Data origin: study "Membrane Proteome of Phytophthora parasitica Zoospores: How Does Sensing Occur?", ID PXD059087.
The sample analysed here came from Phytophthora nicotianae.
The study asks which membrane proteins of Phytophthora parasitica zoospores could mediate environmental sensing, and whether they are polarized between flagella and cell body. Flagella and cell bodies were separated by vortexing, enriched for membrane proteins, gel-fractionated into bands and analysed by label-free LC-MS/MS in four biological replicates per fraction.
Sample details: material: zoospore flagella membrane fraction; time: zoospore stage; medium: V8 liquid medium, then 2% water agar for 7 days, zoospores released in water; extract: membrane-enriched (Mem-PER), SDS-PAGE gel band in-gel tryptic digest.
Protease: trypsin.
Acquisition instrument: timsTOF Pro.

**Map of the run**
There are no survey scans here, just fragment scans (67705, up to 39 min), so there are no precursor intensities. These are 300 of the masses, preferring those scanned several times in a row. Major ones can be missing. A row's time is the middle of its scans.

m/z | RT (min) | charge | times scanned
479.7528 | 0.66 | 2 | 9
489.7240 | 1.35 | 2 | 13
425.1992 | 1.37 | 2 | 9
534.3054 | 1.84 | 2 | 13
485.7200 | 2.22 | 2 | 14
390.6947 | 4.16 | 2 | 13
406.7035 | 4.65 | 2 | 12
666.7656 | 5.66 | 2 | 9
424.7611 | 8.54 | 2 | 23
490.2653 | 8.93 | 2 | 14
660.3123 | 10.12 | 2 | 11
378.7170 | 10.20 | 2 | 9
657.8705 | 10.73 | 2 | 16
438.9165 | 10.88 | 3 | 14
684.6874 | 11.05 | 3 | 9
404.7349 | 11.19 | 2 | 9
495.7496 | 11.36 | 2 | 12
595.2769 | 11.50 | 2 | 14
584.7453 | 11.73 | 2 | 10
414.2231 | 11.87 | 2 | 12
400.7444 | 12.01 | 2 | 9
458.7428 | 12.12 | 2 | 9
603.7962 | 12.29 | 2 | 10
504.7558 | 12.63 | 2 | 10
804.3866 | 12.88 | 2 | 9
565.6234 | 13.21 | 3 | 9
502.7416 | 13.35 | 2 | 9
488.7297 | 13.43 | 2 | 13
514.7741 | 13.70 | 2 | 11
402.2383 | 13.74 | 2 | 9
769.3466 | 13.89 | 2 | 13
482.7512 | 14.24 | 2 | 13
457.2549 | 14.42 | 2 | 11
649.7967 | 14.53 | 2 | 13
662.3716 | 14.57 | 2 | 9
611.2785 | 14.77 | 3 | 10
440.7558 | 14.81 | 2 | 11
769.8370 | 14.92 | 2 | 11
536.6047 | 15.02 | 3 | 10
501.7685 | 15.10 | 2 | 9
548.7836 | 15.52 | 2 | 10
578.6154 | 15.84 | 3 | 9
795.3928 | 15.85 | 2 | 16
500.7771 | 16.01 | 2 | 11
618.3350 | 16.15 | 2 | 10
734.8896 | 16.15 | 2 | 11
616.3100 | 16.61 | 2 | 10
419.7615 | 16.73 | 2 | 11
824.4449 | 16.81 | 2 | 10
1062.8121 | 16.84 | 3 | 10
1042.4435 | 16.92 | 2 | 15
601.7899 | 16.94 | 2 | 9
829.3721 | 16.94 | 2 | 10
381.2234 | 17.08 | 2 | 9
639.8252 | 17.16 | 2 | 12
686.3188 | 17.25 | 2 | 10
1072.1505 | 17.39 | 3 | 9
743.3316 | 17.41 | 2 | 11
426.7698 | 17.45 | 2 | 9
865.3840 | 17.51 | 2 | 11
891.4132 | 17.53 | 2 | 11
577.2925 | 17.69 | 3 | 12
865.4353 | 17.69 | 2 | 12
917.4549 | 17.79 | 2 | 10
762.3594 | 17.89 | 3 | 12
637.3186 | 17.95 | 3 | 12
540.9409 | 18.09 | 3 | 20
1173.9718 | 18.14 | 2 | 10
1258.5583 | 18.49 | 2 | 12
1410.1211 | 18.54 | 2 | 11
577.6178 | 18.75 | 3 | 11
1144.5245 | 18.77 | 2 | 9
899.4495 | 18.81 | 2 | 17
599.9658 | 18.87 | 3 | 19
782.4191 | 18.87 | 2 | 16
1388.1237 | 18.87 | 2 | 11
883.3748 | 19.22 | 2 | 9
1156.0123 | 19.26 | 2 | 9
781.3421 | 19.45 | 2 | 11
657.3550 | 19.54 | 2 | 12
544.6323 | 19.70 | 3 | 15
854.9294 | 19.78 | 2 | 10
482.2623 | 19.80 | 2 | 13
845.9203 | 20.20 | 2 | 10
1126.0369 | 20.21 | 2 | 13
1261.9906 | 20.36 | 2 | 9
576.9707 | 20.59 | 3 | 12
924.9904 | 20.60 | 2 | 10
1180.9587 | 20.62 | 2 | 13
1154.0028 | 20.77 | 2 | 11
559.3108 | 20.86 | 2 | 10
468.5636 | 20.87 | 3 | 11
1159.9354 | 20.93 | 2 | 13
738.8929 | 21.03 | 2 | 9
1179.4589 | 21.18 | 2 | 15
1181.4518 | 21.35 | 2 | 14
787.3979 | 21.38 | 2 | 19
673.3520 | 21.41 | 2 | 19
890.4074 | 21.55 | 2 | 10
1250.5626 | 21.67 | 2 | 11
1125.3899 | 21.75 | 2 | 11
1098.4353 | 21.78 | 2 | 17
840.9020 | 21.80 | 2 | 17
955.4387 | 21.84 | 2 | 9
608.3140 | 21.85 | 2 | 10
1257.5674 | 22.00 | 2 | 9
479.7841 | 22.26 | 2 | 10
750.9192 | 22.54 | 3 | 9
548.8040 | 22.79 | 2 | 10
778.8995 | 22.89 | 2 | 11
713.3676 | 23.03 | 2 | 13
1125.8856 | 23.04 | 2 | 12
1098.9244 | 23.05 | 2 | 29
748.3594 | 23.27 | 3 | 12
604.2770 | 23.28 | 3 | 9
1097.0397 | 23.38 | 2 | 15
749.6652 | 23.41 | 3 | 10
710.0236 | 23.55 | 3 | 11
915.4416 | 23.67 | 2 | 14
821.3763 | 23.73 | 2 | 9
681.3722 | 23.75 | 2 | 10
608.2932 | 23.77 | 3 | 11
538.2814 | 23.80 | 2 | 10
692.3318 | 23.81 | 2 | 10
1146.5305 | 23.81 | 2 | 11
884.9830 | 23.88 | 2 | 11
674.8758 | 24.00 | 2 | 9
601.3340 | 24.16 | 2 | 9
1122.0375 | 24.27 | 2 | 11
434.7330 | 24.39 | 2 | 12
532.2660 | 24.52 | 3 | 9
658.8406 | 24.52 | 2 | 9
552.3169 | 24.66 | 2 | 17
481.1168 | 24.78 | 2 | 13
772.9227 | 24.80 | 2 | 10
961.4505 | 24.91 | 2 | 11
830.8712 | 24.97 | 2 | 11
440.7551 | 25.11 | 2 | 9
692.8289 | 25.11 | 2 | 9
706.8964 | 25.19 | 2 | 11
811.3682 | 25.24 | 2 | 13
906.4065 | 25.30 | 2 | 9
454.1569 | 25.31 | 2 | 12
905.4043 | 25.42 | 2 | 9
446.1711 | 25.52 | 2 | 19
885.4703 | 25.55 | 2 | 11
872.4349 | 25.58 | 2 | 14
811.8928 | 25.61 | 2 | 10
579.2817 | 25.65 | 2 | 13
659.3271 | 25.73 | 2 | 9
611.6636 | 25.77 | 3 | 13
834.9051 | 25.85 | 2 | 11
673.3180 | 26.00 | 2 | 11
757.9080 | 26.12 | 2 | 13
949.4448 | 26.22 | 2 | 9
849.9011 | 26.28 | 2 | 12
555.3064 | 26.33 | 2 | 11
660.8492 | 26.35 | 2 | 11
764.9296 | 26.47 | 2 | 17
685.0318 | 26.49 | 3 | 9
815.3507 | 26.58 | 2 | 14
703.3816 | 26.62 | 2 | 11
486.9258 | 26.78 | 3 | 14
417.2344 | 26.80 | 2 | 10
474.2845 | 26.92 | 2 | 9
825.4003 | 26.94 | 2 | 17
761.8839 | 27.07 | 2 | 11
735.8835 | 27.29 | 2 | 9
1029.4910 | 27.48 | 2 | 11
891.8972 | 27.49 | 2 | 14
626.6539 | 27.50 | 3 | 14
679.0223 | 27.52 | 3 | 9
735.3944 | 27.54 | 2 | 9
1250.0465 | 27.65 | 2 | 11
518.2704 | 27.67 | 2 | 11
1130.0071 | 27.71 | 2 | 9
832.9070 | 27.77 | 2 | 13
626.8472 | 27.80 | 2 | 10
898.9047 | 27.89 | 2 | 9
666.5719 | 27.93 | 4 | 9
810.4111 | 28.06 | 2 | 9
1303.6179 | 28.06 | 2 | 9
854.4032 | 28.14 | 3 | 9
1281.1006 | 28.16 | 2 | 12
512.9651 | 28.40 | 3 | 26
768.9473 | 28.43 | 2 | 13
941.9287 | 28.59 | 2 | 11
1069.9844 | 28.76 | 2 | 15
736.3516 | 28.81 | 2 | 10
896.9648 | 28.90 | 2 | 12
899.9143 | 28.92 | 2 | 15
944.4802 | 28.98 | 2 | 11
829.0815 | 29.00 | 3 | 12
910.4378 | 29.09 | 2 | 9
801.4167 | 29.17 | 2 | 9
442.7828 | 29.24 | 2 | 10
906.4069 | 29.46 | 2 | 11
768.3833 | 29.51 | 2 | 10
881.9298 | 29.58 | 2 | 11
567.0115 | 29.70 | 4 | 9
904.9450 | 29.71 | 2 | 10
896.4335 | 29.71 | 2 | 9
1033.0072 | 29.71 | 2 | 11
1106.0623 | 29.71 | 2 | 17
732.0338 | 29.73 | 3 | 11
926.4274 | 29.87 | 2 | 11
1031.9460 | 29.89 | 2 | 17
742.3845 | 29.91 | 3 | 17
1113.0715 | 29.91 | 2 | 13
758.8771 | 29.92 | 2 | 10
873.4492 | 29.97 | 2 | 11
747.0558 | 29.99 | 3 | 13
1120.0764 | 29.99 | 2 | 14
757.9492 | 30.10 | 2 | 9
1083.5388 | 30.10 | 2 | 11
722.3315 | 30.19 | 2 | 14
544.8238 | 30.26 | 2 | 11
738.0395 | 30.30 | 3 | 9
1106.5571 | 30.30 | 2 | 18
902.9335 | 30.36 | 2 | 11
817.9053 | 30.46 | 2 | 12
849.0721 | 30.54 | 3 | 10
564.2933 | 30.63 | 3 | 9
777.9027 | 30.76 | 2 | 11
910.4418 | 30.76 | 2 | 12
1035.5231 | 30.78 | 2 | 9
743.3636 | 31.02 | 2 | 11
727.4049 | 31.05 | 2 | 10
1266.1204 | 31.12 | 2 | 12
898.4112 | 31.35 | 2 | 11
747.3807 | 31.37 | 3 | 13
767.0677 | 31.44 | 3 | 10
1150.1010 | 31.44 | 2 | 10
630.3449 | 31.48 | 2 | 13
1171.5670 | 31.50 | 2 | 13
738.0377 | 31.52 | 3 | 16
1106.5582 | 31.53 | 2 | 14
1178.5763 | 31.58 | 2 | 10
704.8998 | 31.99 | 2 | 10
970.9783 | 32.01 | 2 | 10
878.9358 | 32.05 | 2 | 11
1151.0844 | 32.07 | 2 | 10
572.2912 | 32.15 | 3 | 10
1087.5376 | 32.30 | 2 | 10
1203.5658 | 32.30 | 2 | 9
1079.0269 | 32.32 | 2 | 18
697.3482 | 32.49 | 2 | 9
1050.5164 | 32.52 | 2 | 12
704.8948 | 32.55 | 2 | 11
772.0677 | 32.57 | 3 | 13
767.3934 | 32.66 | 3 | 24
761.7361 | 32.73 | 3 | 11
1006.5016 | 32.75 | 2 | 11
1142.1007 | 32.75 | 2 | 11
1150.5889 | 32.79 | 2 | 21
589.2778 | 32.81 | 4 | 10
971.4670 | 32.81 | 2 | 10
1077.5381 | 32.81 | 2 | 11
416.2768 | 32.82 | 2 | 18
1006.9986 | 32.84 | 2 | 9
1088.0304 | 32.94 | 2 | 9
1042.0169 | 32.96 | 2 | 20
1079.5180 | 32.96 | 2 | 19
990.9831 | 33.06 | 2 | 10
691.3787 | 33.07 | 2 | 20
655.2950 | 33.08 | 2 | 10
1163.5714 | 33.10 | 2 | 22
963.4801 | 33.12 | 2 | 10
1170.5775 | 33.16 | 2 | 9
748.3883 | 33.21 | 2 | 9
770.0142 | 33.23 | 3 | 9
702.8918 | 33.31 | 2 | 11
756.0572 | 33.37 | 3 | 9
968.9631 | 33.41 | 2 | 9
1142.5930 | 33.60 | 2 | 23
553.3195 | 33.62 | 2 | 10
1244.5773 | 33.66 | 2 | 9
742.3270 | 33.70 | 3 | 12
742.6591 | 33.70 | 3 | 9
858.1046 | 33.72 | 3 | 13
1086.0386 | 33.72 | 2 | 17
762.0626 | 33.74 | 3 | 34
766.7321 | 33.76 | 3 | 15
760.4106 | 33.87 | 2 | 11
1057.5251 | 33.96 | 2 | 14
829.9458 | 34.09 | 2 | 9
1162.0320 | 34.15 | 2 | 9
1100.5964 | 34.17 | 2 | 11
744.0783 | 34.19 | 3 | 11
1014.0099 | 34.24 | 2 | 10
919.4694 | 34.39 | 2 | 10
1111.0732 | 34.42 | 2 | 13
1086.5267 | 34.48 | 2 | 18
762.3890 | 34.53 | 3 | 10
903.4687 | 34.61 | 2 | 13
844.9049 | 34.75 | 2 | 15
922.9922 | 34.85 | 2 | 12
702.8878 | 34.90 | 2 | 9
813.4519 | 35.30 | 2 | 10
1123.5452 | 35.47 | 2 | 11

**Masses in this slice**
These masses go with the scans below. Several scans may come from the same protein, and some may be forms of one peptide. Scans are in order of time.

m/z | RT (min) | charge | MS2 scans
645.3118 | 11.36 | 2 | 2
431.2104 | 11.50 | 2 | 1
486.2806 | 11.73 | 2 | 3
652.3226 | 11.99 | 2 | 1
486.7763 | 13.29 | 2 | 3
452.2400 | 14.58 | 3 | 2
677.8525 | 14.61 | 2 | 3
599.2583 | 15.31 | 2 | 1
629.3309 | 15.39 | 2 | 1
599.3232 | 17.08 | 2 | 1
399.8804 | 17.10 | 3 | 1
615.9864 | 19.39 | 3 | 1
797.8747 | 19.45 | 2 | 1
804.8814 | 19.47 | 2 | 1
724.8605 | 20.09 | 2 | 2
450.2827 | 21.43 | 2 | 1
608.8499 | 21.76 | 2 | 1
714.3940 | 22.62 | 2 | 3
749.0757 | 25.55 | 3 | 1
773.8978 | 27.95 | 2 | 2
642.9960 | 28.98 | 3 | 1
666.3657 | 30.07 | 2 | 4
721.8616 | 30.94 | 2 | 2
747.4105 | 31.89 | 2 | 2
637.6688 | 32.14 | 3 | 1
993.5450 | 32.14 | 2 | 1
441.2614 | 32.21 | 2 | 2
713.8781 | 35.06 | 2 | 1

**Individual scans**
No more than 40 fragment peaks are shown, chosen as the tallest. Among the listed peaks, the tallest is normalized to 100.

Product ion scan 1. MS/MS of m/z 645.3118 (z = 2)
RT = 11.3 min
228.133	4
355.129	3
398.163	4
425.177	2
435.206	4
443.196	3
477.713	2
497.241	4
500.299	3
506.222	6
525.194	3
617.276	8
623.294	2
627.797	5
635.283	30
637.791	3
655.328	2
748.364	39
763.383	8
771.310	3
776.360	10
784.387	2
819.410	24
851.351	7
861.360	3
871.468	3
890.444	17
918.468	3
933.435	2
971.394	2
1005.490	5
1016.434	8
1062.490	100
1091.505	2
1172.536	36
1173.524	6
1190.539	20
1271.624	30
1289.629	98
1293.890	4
Assigned peaks:
| m/z | ion |
|---|---|
| 228.13 | b2 |
| 435.21 | y4 |
| 617.28 | y6-H2O |
| 635.28 | y6 |
| 655.33 | b7 |
| 748.36 | y7 |
| 784.39 | b8 |
| 819.41 | y8 |
| 890.44 | y9 |
| 1062.49 | y11 |
| 1172.54 | y12-H2O |
| 1173.52 | y12-NH3 |
| 1190.54 | y12 |
Candidate: VQGDAAIEAC(cam)AGK
Probability: 99%

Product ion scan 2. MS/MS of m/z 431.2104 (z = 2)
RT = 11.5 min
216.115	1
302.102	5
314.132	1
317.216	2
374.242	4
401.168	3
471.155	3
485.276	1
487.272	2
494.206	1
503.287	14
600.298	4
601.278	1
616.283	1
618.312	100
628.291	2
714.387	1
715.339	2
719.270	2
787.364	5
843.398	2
Assigned peaks:
| m/z | ion |
|---|---|
| 216.12 | a2 |
| 317.22 | y3 |
| 374.24 | y4 |
| 401.17 | int DEGV |
| 485.28 | y5-H2O |
| 503.29 | y5 |
| 600.30 | y6-H2O |
| 601.28 | y6-NH3 |
| 618.31 | y6 |
| 787.36 | y7-NH3 |
Candidate: GWDEGVAK
Probability: 99%

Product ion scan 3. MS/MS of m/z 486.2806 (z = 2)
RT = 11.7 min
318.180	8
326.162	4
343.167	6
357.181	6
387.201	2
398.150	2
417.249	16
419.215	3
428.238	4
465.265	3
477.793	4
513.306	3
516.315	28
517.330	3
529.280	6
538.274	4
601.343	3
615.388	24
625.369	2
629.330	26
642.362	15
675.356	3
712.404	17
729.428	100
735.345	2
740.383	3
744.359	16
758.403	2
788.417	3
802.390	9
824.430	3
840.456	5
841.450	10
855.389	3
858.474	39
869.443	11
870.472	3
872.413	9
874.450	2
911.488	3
Assigned peaks:
| m/z | ion |
|---|---|
| 318.18 | y3 |
| 343.17 | int ENV |
| 357.18 | b3 |
| 417.25 | y4 |
| 516.32 | y5 |
| 615.39 | y6 |
| 712.40 | y7-NH3 |
| 729.43 | y7 |
| 840.46 | y8-H2O |
| 841.45 | y8-NH3 |
| 858.47 | y8 |
Candidate: LENVVVNGK
Probability: 99%

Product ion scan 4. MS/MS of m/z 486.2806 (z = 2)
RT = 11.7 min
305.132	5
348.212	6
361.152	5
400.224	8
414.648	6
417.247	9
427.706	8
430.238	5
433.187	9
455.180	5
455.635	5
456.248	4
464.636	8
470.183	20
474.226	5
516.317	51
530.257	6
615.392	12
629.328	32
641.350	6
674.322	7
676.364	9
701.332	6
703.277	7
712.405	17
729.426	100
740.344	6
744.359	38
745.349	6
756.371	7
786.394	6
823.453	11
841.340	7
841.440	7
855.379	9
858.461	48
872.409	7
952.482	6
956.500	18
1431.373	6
The same precursor as scan 3 and at about the same time. Shared peaks include that scan's y4, y5, y6, y7 and y8.
Assigned peaks:
| m/z | ion |
|---|---|
| 400.22 | y4-NH3 |
| 417.25 | y4 |
| 456.25 | b4 |
| 516.32 | y5 |
| 615.39 | y6 |
| 712.41 | y7-NH3 |
| 729.43 | y7 |
| 841.44 | y8-NH3 |
| 858.46 | y8 |
Candidate: LENVVVNGK
Probability: 99%

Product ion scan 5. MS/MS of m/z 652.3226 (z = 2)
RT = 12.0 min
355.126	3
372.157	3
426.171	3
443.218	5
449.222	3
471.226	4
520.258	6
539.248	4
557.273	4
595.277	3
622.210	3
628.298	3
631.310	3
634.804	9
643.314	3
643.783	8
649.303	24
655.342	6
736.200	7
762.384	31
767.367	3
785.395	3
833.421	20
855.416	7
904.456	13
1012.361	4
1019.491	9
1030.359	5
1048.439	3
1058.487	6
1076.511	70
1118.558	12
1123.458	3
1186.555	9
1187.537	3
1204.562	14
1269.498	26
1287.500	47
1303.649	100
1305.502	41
Relative to scan 1, this peptide measures about 14.02 Da heavier. Recurring here: that scan's b7. Moved by the same mass: that scan's y4 to 449.22, y6 to 649.30, y7 to 762.38, y8 to 833.42, y9 to 904.46.
Assigned peaks:
| m/z | ion |
|---|---|
| 449.22 | y4 |
| 471.23 | b5 |
| 520.26 | y5 |
| 643.31 | precursor-H2O(2+) |
| 649.30 | y6 |
| 655.34 | b7 |
| 762.38 | y7 |
| 767.37 | b8-NH3 |
| 833.42 | y8 |
| 855.42 | b9 |
| 904.46 | y9 |
| 1019.49 | y10 |
| 1058.49 | y11-H2O |
| 1076.51 | y11 |
| 1186.56 | y12-H2O |
| 1187.54 | y12-NH3 |
| 1204.56 | y12 |
Candidate: VQGDAAIEAC(pam)AGK
Probability: 70%
Close rivals: other - 30%

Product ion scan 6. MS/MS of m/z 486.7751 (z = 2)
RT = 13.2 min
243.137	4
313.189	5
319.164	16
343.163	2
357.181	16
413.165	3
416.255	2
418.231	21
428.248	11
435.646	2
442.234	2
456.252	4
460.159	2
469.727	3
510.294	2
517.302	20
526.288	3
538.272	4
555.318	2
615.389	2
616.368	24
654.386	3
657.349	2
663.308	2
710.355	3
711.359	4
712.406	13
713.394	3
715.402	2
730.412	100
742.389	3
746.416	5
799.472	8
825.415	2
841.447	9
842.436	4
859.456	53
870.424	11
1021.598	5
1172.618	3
Compared with scan 3, the neutral mass is about 0.99 Da heavier. The peaks in common include scan 3's b3. Moved by the same mass: scan 3's y3 to 319.16, y4 to 418.23, y5 to 517.30, y6 to 616.37, y7 to 730.41.
Assigned peaks:
| m/z | ion |
|---|---|
| 243.14 | b2 |
| 313.19 | int NVV |
| 319.16 | y3 |
| 343.16 | int ENV |
| 357.18 | b3 |
| 418.23 | y4 |
| 442.23 | int ENVV |
| 456.25 | b4 |
| 517.30 | y5 |
| 555.32 | b5 |
| 616.37 | y6 |
| 654.39 | b6 |
| 713.39 | y7-NH3 |
| 730.41 | y7 |
| 841.45 | y8-H2O |
| 842.44 | y8-NH3 |
| 859.46 | y8 |
Candidate: LENVVVN(deam)GK
Probability: 95%

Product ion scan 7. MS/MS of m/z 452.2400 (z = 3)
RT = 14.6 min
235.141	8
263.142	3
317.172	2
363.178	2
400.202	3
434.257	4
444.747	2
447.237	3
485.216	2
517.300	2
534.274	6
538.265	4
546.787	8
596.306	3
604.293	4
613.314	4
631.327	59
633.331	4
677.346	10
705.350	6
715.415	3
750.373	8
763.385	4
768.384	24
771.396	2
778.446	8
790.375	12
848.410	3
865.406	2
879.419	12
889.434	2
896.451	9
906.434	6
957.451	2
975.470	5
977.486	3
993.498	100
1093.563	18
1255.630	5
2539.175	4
Assigned peaks:
| m/z | ion |
|---|---|
| 235.14 | a2 |
| 263.14 | b2 |
| 363.18 | int PQH |
| 447.24 | y4 |
| 485.22 | int PSGWG |
| 534.27 | y5 |
| 538.27 | y10-NH3(2+) |
| 546.79 | y10(2+) |
| 604.29 | int PQHPSG |
| 613.31 | y6-H2O |
| 631.33 | y6 |
| 750.37 | y7-H2O |
| 768.38 | y7 |
| 879.42 | y8-NH3 |
| 896.45 | y8 |
| 975.47 | y9-H2O |
| 993.50 | y9 |
| 1255.63 | y11 |
Candidate: VYVPQHPSGWGK
Probability: 99%

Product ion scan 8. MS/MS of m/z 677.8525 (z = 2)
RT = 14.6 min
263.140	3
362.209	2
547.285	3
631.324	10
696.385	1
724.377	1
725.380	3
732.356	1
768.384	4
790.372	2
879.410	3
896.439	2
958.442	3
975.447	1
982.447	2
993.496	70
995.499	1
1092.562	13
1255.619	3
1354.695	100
The same neutral mass as scan 7, at another charge and at about the same time. Shared peaks include scan 7's b2, y6, y7, y8, y9 and y11.
Assigned peaks:
| m/z | ion |
|---|---|
| 263.14 | b2 |
| 362.21 | b3 |
| 631.32 | y6 |
| 696.39 | a6 |
| 724.38 | b6 |
| 768.38 | y7 |
| 879.41 | y8-NH3 |
| 896.44 | y8 |
| 993.50 | y9 |
| 1092.56 | y10 |
| 1255.62 | y11 |
| 1354.70 | precursor |
Candidate: VYVPQHPSGWGK
Probability: 99%

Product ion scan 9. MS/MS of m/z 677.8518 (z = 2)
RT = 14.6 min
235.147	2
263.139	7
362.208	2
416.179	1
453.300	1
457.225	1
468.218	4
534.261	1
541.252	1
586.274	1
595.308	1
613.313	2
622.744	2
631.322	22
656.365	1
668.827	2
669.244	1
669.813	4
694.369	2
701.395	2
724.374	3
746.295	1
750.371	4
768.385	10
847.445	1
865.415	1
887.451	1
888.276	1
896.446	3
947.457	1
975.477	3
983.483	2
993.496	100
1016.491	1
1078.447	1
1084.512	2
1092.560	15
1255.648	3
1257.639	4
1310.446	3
The same precursor as scan 8 and at about the same time. Shared peaks include that scan's b2, b3, b6, y6, y7, y8, y9 and y10.
Assigned peaks:
| m/z | ion |
|---|---|
| 235.15 | a2 |
| 263.14 | b2 |
| 362.21 | b3 |
| 534.26 | y5 |
| 613.31 | y6-H2O |
| 631.32 | y6 |
| 724.37 | b6 |
| 750.37 | y7-H2O |
| 768.39 | y7 |
| 896.45 | y8 |
| 947.46 | b9-H2O |
| 975.48 | y9-H2O |
| 993.50 | y9 |
| 1092.56 | y10 |
Candidate: VYVPQHPSGWGK
Probability: 99%

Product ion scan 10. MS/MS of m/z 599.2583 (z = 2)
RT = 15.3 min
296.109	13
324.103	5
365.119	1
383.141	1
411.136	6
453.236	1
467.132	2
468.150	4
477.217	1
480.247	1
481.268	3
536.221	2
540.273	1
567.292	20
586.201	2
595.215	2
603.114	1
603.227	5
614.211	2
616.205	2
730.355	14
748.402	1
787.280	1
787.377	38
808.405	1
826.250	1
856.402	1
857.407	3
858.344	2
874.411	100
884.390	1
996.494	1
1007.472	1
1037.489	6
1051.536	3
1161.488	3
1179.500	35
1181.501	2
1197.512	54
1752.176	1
Assigned peaks:
| m/z | ion |
|---|---|
| 296.11 | a2 |
| 324.10 | b2 |
| 383.14 | a3 |
| 411.14 | b3 |
| 567.29 | y5 |
| 730.36 | y6 |
| 787.28 | b7-H2O |
| 787.38 | y7 |
| 856.40 | y8-H2O |
| 874.41 | y8 |
| 1197.51 | precursor |
Candidate: C(cam)YSGYSSAFR
Probability: 99%

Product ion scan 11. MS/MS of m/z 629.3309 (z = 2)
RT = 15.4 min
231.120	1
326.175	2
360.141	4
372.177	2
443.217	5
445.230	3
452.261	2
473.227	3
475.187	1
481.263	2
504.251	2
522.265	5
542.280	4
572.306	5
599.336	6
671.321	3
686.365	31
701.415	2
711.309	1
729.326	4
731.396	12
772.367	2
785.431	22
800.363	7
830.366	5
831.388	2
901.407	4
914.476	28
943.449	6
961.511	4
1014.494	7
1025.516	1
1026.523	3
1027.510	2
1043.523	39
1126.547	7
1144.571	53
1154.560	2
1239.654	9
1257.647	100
Assigned peaks:
| m/z | ion |
|---|---|
| 326.18 | b3-H2O |
| 360.14 | int TEE |
| 445.23 | a4 |
| 452.26 | y4 |
| 473.23 | b4 |
| 522.27 | y9(2+) |
| 599.34 | y5 |
| 686.37 | y6 |
| 785.43 | y7 |
| 914.48 | y8 |
| 943.45 | b8 |
| 1014.49 | b9 |
| 1025.52 | y9-H2O |
| 1043.52 | y9 |
| 1126.55 | y10-H2O |
| 1144.57 | y10 |
| 1257.65 | precursor |
Candidate: ITEEVSFHAPK
Probability: 99%

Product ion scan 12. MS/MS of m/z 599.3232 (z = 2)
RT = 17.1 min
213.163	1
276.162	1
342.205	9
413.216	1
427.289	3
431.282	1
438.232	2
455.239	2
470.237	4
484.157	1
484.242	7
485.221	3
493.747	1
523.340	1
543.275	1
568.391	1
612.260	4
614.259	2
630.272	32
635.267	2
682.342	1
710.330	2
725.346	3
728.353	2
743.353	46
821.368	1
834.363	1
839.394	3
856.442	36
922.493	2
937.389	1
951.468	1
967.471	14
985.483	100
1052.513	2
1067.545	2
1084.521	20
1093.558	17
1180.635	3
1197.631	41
Assigned peaks:
| m/z | ion |
|---|---|
| 213.16 | b2 |
| 276.16 | y2 |
| 342.21 | b3 |
| 413.22 | y3 |
| 470.24 | y4 |
| 484.24 | y8-H2O(2+) |
| 612.26 | y5-H2O |
| 630.27 | y5 |
| 725.35 | y6-H2O |
| 743.35 | y6 |
| 856.44 | y7 |
| 922.49 | b8 |
| 967.47 | y8-H2O |
| 985.48 | y8 |
| 1067.55 | y9-NH3 |
| 1197.63 | precursor |
Candidate: LVELLC(cam)GHEK
Probability: 99%

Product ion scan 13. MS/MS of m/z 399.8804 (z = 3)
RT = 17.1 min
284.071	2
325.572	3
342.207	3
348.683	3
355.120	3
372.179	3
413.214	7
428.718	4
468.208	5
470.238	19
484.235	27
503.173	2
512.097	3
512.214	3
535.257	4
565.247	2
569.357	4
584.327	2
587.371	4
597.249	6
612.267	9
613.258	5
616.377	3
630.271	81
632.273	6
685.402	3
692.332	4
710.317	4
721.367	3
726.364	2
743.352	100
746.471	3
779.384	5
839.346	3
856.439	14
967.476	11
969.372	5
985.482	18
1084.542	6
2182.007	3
Same neutral mass as scan 12, in a different charge state and at about the same time. The peaks in common include scan 12's b3, y3, y4, y5, y6, y7 and y8.
Assigned peaks:
| m/z | ion |
|---|---|
| 342.21 | b3 |
| 355.12 | int C(cam)GH |
| 372.18 | y6(2+) |
| 413.21 | y3 |
| 428.72 | y7(2+) |
| 470.24 | y4 |
| 484.24 | y8-H2O(2+) |
| 612.27 | y5-H2O |
| 630.27 | y5 |
| 743.35 | y6 |
| 856.44 | y7 |
| 967.48 | y8-H2O |
| 985.48 | y8 |
| 1084.54 | y9 |
Candidate: LVELLC(cam)GHEK
Probability: 99%

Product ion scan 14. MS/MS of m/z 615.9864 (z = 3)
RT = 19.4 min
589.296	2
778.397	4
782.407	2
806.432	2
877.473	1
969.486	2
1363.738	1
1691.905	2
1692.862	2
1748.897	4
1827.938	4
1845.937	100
Assigned peaks:
| m/z | ion |
|---|---|
| 589.30 | y11(2+) |
| 778.40 | y8 |
| 782.41 | y15(2+) |
| 806.43 | b8 |
| 877.47 | y9 |
| 969.49 | b9 |
| 1748.90 | y17 |
| 1845.94 | precursor |
Candidate: PGQTVSVHYVGTLTDGSK
Probability: 90%

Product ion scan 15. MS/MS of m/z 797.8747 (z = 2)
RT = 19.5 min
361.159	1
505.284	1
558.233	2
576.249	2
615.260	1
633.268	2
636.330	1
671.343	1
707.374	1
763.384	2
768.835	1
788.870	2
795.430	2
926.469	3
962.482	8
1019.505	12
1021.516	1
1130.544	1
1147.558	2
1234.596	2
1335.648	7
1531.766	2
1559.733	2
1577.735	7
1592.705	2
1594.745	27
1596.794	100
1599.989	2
Assigned peaks:
| m/z | ion |
|---|---|
| 361.16 | b3 |
| 505.28 | y5 |
| 558.23 | b5-H2O |
| 576.25 | b5 |
| 615.26 | b6-H2O |
| 633.27 | b6 |
| 636.33 | y6 |
| 788.87 | precursor-H2O(2+) |
| 962.48 | y10 |
| 1019.51 | y11 |
| 1130.54 | y12-NH3 |
| 1147.56 | y12 |
| 1234.60 | y13 |
| 1335.65 | y14 |
| 1594.75 | precursor |
Candidate: C(cam)VTSQGPGTAMAMGVK
Probability: 90%

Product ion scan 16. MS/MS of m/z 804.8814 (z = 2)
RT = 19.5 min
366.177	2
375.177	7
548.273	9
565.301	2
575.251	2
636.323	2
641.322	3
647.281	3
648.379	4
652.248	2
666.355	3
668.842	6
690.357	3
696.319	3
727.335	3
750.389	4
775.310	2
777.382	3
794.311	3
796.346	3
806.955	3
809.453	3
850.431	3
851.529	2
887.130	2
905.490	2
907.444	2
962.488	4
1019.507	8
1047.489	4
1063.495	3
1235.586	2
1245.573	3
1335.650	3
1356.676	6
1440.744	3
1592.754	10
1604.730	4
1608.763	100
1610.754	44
Assigned peaks:
| m/z | ion |
|---|---|
| 375.18 | b3 |
| 636.32 | y6 |
| 647.28 | b6 |
| 962.49 | y10 |
| 1019.51 | y11 |
| 1335.65 | y14 |
| 1608.76 | precursor |
Candidate: C(pam)VTSQGPGTAMAMGVK
Probability: 40%
Close rivals: other - 60%

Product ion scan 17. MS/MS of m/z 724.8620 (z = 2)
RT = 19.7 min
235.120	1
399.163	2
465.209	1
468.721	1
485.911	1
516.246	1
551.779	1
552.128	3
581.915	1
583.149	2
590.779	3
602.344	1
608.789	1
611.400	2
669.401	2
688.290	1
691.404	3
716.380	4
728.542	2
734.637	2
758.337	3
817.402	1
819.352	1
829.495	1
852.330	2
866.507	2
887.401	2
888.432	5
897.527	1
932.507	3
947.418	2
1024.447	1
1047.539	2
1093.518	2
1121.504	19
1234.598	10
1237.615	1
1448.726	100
Assigned peaks:
| m/z | ion |
|---|---|
| 608.79 | y10-H2O(2+) |
| 758.34 | y6 |
| 887.40 | y7 |
| 1024.45 | y8 |
| 1121.50 | y9 |
| 1234.60 | y10 |
| 1448.73 | precursor |
Candidate: LTLPHEYAYGER
Probability: 90%

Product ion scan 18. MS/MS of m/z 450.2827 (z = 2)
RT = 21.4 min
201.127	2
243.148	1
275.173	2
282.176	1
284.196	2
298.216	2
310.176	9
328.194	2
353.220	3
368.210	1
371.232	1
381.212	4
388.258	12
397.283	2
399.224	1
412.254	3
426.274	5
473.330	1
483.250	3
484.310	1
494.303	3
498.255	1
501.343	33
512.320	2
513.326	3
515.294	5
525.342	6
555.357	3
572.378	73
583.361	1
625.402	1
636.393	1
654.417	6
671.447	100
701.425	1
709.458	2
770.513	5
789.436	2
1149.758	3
Assigned peaks:
| m/z | ion |
|---|---|
| 201.13 | a2 |
| 275.17 | y2 |
| 284.20 | int VAL |
| 298.22 | int ALL |
| 310.18 | b3-H2O |
| 371.23 | y3-NH3 |
| 381.21 | b4-H2O |
| 388.26 | y3 |
| 397.28 | int VALL |
| 399.22 | b4 |
| 426.27 | int ALLQ |
| 484.31 | y4-NH3 |
| 494.30 | b5-H2O |
| 501.34 | y4 |
| 555.36 | y5-NH3 |
| 572.38 | y5 |
| 625.40 | b6 |
| 654.42 | y6-NH3 |
| 671.45 | y6 |
| 770.51 | y7 |
Candidate: EVVALLQK
Probability: 99%

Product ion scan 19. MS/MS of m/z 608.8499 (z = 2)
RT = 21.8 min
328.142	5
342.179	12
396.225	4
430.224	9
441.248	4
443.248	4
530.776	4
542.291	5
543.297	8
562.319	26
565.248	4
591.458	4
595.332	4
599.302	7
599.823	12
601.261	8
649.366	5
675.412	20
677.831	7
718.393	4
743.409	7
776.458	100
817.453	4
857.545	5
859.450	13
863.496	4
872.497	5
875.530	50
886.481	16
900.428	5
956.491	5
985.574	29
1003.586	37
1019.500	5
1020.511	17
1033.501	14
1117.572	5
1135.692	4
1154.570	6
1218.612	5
Assigned peaks:
| m/z | ion |
|---|---|
| 342.18 | b4 |
| 441.25 | b5 |
| 542.29 | b6 |
| 562.32 | y6 |
| 675.41 | y7 |
| 776.46 | y8 |
| 875.53 | y9 |
| 985.57 | y10-H2O |
| 1003.59 | y10 |
Candidate: GGVQVTLATVGSK
Probability: 90%

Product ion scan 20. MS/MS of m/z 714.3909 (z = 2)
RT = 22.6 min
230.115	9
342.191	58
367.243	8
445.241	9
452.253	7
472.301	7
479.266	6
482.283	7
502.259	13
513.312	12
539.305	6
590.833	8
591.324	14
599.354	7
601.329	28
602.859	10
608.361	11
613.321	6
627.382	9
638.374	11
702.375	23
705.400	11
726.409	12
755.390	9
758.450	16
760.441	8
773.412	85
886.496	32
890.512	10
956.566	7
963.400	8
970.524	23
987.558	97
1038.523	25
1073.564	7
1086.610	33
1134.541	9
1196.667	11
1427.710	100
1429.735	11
Compared with scan 19, this peptide measures about 211.08 Da heavier. Moved by the same mass: that scan's y6 to 773.41 (y8 here), y7 to 886.50 (y9 here), y9 to 1086.61 (y11 here).
Assigned peaks:
| m/z | ion |
|---|---|
| 230.12 | y2 |
| 445.24 | y4 |
| 502.26 | y5 |
| 590.83 | b13-H2O(2+) |
| 591.32 | b13-NH3(2+) |
| 601.33 | y6 |
| 702.38 | y7 |
| 726.41 | b8 |
| 773.41 | y8 |
| 886.50 | y9 |
| 970.52 | y10-NH3 |
| 1086.61 | y11 |
| 1196.67 | y12-H2O |
Candidate: GGVQVTLATVGSKPN
Probability: 90%

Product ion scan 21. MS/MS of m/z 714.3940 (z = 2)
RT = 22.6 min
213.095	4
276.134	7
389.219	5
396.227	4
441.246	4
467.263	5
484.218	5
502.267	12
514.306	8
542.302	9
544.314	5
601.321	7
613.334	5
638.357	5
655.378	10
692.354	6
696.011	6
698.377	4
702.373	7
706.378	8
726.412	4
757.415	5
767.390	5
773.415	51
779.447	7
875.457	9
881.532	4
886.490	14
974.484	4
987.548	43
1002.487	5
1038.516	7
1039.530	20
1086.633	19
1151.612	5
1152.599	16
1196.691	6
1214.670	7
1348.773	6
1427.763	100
Same precursor as scan 20 and at about the same time. Recurring here: scan 20's b8, y5, y6, y7, y8, y9 and y11.
Assigned peaks:
| m/z | ion |
|---|---|
| 441.25 | b5 |
| 502.27 | y5 |
| 542.30 | b6 |
| 601.32 | y6 |
| 638.36 | b7-NH3 |
| 655.38 | b7 |
| 702.37 | y7 |
| 726.41 | b8 |
| 773.42 | y8 |
| 886.49 | y9 |
| 987.55 | y10 |
| 1086.63 | y11 |
| 1214.67 | y12 |
Candidate: GGVQVTLATVGSKPN
Probability: 99%

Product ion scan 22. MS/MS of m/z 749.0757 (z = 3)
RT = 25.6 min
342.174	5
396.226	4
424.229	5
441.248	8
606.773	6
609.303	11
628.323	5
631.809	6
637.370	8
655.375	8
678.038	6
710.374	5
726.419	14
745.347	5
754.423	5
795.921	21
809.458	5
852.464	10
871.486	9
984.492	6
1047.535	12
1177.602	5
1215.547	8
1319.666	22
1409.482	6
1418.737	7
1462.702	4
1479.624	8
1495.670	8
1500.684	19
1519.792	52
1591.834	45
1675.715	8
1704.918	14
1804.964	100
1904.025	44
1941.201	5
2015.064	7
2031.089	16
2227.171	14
Relative to scan 21, this peptide measures about 817.43 Da heavier. Shared peaks include scan 21's b5, b7 and b8. Moved by the same mass: that scan's y6 to 1418.74 (y13 here), y7 to 1519.79 (y14 here), y10 to 1804.96 (y17 here), y11 to 1904.03 (y18 here).
Assigned peaks:
| m/z | ion |
|---|---|
| 342.17 | b4 |
| 441.25 | b5 |
| 609.30 | y5 |
| 637.37 | b7-H2O |
| 655.38 | b7 |
| 678.04 | y19(3+) |
| 726.42 | b8 |
| 795.92 | y15(2+) |
| 809.46 | b9-H2O |
| 852.46 | y16(2+) |
| 1047.54 | y9 |
| 1319.67 | y12 |
| 1418.74 | y13 |
| 1519.79 | y14 |
| 1804.96 | y17 |
| 1904.03 | y18 |
| 2015.06 | y19-NH3 |
Candidate: GGVQVTLATVGSKPNNIVTM(ox)SR
Probability: 90%

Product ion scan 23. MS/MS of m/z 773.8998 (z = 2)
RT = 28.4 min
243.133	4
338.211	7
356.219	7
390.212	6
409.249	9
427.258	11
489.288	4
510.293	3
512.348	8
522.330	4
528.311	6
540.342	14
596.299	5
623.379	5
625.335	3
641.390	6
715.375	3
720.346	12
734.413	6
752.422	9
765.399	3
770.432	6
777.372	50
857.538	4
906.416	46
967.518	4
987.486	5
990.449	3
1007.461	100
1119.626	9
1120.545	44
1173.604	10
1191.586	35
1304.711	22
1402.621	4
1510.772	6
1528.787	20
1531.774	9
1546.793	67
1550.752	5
Assigned peaks:
| m/z | ion |
|---|---|
| 243.13 | b2 |
| 338.21 | b3-H2O |
| 356.22 | b3 |
| 390.21 | y3 |
| 409.25 | b4-H2O |
| 427.26 | b4 |
| 512.35 | a5 |
| 522.33 | b5-H2O |
| 540.34 | b5 |
| 596.30 | y11(2+) |
| 623.38 | b6-H2O |
| 641.39 | b6 |
| 720.35 | y6 |
| 752.42 | b7-H2O |
| 770.43 | b7 |
| 777.37 | y7 |
| 906.42 | y8 |
| 987.49 | b9 |
| 1007.46 | y9 |
| 1120.55 | y10 |
| 1191.59 | y11 |
| 1546.79 | precursor |
Candidate: ELLALTEGC(cam)AVNTR
Probability: 99%

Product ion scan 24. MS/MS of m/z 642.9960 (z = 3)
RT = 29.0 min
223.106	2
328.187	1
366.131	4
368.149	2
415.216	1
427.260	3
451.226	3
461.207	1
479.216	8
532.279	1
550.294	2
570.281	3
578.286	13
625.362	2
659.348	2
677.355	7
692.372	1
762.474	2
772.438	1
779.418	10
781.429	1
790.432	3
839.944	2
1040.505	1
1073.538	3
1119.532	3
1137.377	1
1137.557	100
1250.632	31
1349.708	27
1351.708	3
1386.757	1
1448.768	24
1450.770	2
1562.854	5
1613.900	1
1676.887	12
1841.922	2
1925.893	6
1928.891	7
Assigned peaks:
| m/z | ion |
|---|---|
| 223.11 | a2 |
| 328.19 | int DLV |
| 366.13 | b3 |
| 427.26 | int DLVV |
| 461.21 | b4-H2O |
| 479.22 | b4 |
| 550.29 | a5 |
| 578.29 | b5 |
| 659.35 | b6-H2O |
| 677.36 | b6 |
| 772.44 | b7-H2O |
| 779.42 | y7 |
| 781.43 | y15(2+) |
| 790.43 | b7 |
| 1040.51 | y10 |
| 1119.53 | y11-H2O |
| 1137.56 | y11 |
| 1250.63 | y12 |
| 1349.71 | y13 |
| 1448.77 | y14 |
| 1676.89 | y16 |
Candidate: SYDLVVIPGGM(ox)PGAEHLR
Probability: 90%

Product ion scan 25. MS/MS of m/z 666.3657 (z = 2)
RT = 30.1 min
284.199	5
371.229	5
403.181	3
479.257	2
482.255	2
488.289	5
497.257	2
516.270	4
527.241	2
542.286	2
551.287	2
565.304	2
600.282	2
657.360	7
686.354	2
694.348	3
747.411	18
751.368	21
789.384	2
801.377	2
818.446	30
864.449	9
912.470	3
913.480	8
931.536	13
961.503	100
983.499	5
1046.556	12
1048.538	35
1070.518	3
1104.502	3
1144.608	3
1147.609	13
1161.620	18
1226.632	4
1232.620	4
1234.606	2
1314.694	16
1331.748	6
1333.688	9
Assigned peaks:
| m/z | ion |
|---|---|
| 284.20 | b3 |
| 371.23 | b4 |
| 657.36 | precursor-H2O(2+) |
| 694.35 | y6 |
| 751.37 | y7 |
| 864.45 | y8 |
| 961.50 | y9 |
| 1048.54 | y10 |
| 1144.61 | y11-NH3 |
| 1161.62 | y11 |
Candidate: VALSPLGAAEFEK
Probability: 99%

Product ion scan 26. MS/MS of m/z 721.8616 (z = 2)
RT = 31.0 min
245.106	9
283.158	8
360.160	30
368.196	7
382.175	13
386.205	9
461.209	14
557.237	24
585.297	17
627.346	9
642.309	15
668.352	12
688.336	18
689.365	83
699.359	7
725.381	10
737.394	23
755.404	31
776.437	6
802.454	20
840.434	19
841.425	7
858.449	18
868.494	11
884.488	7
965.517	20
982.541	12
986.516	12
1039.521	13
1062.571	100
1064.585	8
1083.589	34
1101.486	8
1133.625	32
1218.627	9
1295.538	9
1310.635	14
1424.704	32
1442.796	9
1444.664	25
Assigned peaks:
| m/z | ion |
|---|---|
| 360.16 | y3 |
| 368.20 | b4-H2O |
| 386.21 | b4 |
| 461.21 | y4 |
| 557.24 | y5-H2O |
| 585.30 | b6 |
| 642.31 | b7 |
| 688.34 | y6 |
| 737.39 | b8-H2O |
| 755.40 | b8 |
| 840.43 | y8-H2O |
| 841.43 | y8-NH3 |
| 858.45 | y8 |
| 868.49 | b9 |
| 965.52 | b10-NH3 |
| 982.54 | b10 |
| 986.52 | y9 |
| 1039.52 | y10-H2O |
| 1083.59 | b11 |
| 1310.64 | b13-NH3 |
Candidate: AQSVAQGLLNTPM(ox)P
Probability: 90%
Likely co-fragmented peptide: FYAPYIPNPAYK, charge 2, m/z 722.37; its peaks: b3 382.18, y6 689.37, y7 802.45, y9 1062.57

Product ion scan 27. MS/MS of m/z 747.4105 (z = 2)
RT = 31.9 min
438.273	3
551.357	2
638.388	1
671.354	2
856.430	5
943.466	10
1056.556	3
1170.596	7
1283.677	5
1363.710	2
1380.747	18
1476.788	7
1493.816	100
Assigned peaks:
| m/z | ion |
|---|---|
| 438.27 | b4 |
| 551.36 | b5 |
| 638.39 | b6 |
| 671.35 | y5 |
| 856.43 | y7 |
| 943.47 | y8 |
| 1056.56 | y9 |
| 1170.60 | y10 |
| 1283.68 | y11 |
| 1363.71 | y12-NH3 |
| 1493.82 | precursor |
Candidate: LPINLSGQYGYLR
Probability: 99%

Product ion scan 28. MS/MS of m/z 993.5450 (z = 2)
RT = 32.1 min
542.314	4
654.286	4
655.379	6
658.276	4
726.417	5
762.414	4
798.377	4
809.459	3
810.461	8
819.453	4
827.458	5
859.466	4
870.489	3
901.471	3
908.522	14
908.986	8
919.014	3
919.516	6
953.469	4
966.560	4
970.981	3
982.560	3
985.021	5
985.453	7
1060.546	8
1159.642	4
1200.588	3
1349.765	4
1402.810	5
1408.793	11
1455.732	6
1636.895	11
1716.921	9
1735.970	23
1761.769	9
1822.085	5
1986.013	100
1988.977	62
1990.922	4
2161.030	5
Against scan 21, this peptide measures about 558.30 Da heavier. Shared peaks include that scan's b7 and b8. Moved by the same mass: that scan's y5 to 1060.55 (y10 here).
Assigned peaks:
| m/z | ion |
|---|---|
| 655.38 | b7 |
| 726.42 | b8 |
| 762.41 | b16(2+) |
| 809.46 | b9-H2O |
| 827.46 | b9 |
| 908.52 | b10-H2O |
| 919.01 | b19(2+) |
| 919.52 | b19(2+)+i |
| 985.02 | precursor-NH3(2+) |
| 1060.55 | y10 |
| 1636.90 | b17 |
| 1735.97 | b18 |
Candidate: GGVQVTLATVGSKPNNIVTM
Probability: 90%

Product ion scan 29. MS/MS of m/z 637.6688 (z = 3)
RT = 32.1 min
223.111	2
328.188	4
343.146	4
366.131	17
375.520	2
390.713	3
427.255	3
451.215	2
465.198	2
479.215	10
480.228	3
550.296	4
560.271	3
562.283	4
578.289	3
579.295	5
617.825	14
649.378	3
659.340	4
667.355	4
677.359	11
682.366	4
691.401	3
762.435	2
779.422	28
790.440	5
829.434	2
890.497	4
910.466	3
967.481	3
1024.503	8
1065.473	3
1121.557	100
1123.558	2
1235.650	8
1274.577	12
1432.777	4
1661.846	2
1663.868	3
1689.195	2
Relative to scan 24, the neutral mass is about 15.98 Da lighter. Shared peaks include that scan's b3, b4, b5, b6, b7 and y7. Shifted by that mass: that scan's y10 to 1024.50, y11 to 1121.56, y14 to 1432.78.
Assigned peaks:
| m/z | ion |
|---|---|
| 223.11 | a2 |
| 328.19 | int DLV |
| 343.15 | int PGGM |
| 366.13 | b3 |
| 427.26 | int DLVV |
| 479.22 | b4 |
| 560.27 | b5-H2O |
| 578.29 | b5 |
| 617.83 | y12(2+) |
| 659.34 | b6-H2O |
| 667.36 | y13(2+) |
| 677.36 | b6 |
| 682.37 | y6 |
| 779.42 | y7 |
| 790.44 | b7 |
| 910.47 | y8 |
| 967.48 | y9 |
| 1024.50 | y10 |
| 1121.56 | y11 |
| 1432.78 | y14 |
Candidate: SYDLVVIPGGMPGAEHLR
Probability: 99%

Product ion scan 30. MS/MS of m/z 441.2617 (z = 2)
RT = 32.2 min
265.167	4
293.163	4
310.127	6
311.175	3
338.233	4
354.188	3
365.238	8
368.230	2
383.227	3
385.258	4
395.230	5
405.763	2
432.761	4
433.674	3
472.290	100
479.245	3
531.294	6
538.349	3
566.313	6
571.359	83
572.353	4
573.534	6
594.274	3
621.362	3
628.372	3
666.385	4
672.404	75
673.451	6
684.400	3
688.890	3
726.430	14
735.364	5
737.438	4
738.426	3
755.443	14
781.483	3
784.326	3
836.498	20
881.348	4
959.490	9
Assigned peaks: no ion series assigned
Candidate: no peptide assigned

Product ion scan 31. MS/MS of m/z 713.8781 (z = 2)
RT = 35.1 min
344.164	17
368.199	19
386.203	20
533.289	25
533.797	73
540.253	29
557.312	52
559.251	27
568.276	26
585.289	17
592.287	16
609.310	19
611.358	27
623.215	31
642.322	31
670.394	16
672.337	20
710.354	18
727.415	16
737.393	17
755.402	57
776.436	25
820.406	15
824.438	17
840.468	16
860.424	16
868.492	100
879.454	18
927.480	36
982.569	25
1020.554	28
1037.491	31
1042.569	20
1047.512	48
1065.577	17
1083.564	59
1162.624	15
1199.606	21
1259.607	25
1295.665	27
Against scan 26, the neutral mass is about 15.97 Da lighter. Shared peaks include scan 26's b4, b6, b7, b8 and b9.
Assigned peaks:
| m/z | ion |
|---|---|
| 344.16 | y3 |
| 368.20 | b4-H2O |
| 386.20 | b4 |
| 559.25 | y5 |
| 568.28 | b6-NH3 |
| 585.29 | b6 |
| 642.32 | b7 |
| 672.34 | y6 |
| 737.39 | b8-H2O |
| 755.40 | b8 |
| 824.44 | y8-H2O |
| 868.49 | b9 |
| 1065.58 | b11-H2O |
| 1083.56 | b11 |
| 1162.62 | b12-H2O |
Candidate: AQSVAQGLLNTPMP
Probability: 90%

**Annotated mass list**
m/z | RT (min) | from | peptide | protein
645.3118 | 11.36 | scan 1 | VQGDAAIEAC(cam)AGK | DJ-1/PfpI domain-containing protein (W2MWI6)
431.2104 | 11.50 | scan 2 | GWDEGVAK | peptidylprolyl isomerase (W2JKM9)
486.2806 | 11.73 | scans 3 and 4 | LENVVVNGK | DJ-1/PfpI domain-containing protein (W2MWI6)
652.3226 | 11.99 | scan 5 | VQGDAAIEAC(pam)AGK (uncertain) | DJ-1/PfpI domain-containing protein (W2MWI6), if the peptide is right
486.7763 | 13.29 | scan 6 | LENVVVN(deam)GK | DJ-1/PfpI domain-containing protein (W2MWI6)
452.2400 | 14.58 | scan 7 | VYVPQHPSGWGK | Serine protease (W2H5E9)
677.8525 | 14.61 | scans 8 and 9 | VYVPQHPSGWGK | Serine protease (W2H5E9)
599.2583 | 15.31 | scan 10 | C(cam)YSGYSSAFR | Serine protease (W2H5E9)
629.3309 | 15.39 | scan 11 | ITEEVSFHAPK | ATP-dependent protease ATPase subunit HslU (W2MUC5)
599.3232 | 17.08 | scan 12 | LVELLC(cam)GHEK | DJ-1/PfpI domain-containing protein (W2MWI6)
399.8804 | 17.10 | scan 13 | LVELLC(cam)GHEK | DJ-1/PfpI domain-containing protein (W2MWI6)
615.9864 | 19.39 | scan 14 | PGQTVSVHYVGTLTDGSK | peptidylprolyl isomerase (W2JKM9)
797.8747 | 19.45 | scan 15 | C(cam)VTSQGPGTAMAMGVK | DJ-1/PfpI domain-containing protein (W2MWI6)
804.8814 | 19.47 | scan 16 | C(pam)VTSQGPGTAMAMGVK (only a guess) | DJ-1/PfpI domain-containing protein (W2MWI6), if the peptide is right
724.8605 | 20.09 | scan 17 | LTLPHEYAYGER | peptidylprolyl isomerase (W2JKM9)
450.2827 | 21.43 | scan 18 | EVVALLQK | DJ-1/PfpI domain-containing protein (W2MWI6)
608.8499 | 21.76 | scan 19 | GGVQVTLATVGSK | DJ-1/PfpI domain-containing protein (W2MWI6)
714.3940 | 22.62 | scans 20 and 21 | GGVQVTLATVGSKPN | DJ-1/PfpI domain-containing protein (W2MWI6)
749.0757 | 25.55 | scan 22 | GGVQVTLATVGSKPNNIVTM(ox)SR | DJ-1/PfpI domain-containing protein (W2MWI6)
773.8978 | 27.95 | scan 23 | ELLALTEGC(cam)AVNTR | ATP-dependent protease ATPase subunit HslU (W2MUC5)
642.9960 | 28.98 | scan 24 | SYDLVVIPGGM(ox)PGAEHLR | DJ-1/PfpI domain-containing protein (W2MWI6)
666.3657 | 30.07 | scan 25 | VALSPLGAAEFEK | ATP-dependent protease ATPase subunit HslU (W2MUC5)
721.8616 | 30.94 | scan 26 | AQSVAQGLLNTPM(ox)P | DJ-1/PfpI domain-containing protein (W2MWI6)
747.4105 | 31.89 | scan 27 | LPINLSGQYGYLR | Serine protease (W2H5E9)
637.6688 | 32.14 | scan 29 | SYDLVVIPGGMPGAEHLR | DJ-1/PfpI domain-containing protein (W2MWI6)
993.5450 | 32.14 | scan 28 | GGVQVTLATVGSKPNNIVTM | DJ-1/PfpI domain-containing protein (W2MWI6)
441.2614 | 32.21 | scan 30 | unlabelled | -
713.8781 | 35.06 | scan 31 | AQSVAQGLLNTPMP | DJ-1/PfpI domain-containing protein (W2MWI6)

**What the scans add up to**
- Scans 1, 3, 4, 6, 12, 13, 15, 18, 19, 20, 21, 22, 24, 26, 28, 29 and 31: 11 peptides of DJ-1/PfpI domain-containing protein (L914_14077, W2MWI6). These scans cover residues 50-71, 75-105, 109-116 and 163-211 of its 211 residues. Scans 5 and 16 may belong here too.
- Scans 2, 14 and 17: 3 peptides of peptidylprolyl isomerase (AM587_10003636, W2JKM9). These scans cover residues 19-36, 59-66 and 75-86 of its 108 residues.
- Scans 7, 8, 9, 10 and 27: 3 peptides of Serine protease (AM587_10002410, W2H5E9). These scans cover residues 184-193, 285-297 and 309-320 of its 404 residues.
- Scans 11, 23 and 25: 3 peptides of ATP-dependent protease ATPase subunit HslU (AM587_10016686, W2MUC5). These scans cover residues 320-333, 370-382 and 442-452 of its 483 residues.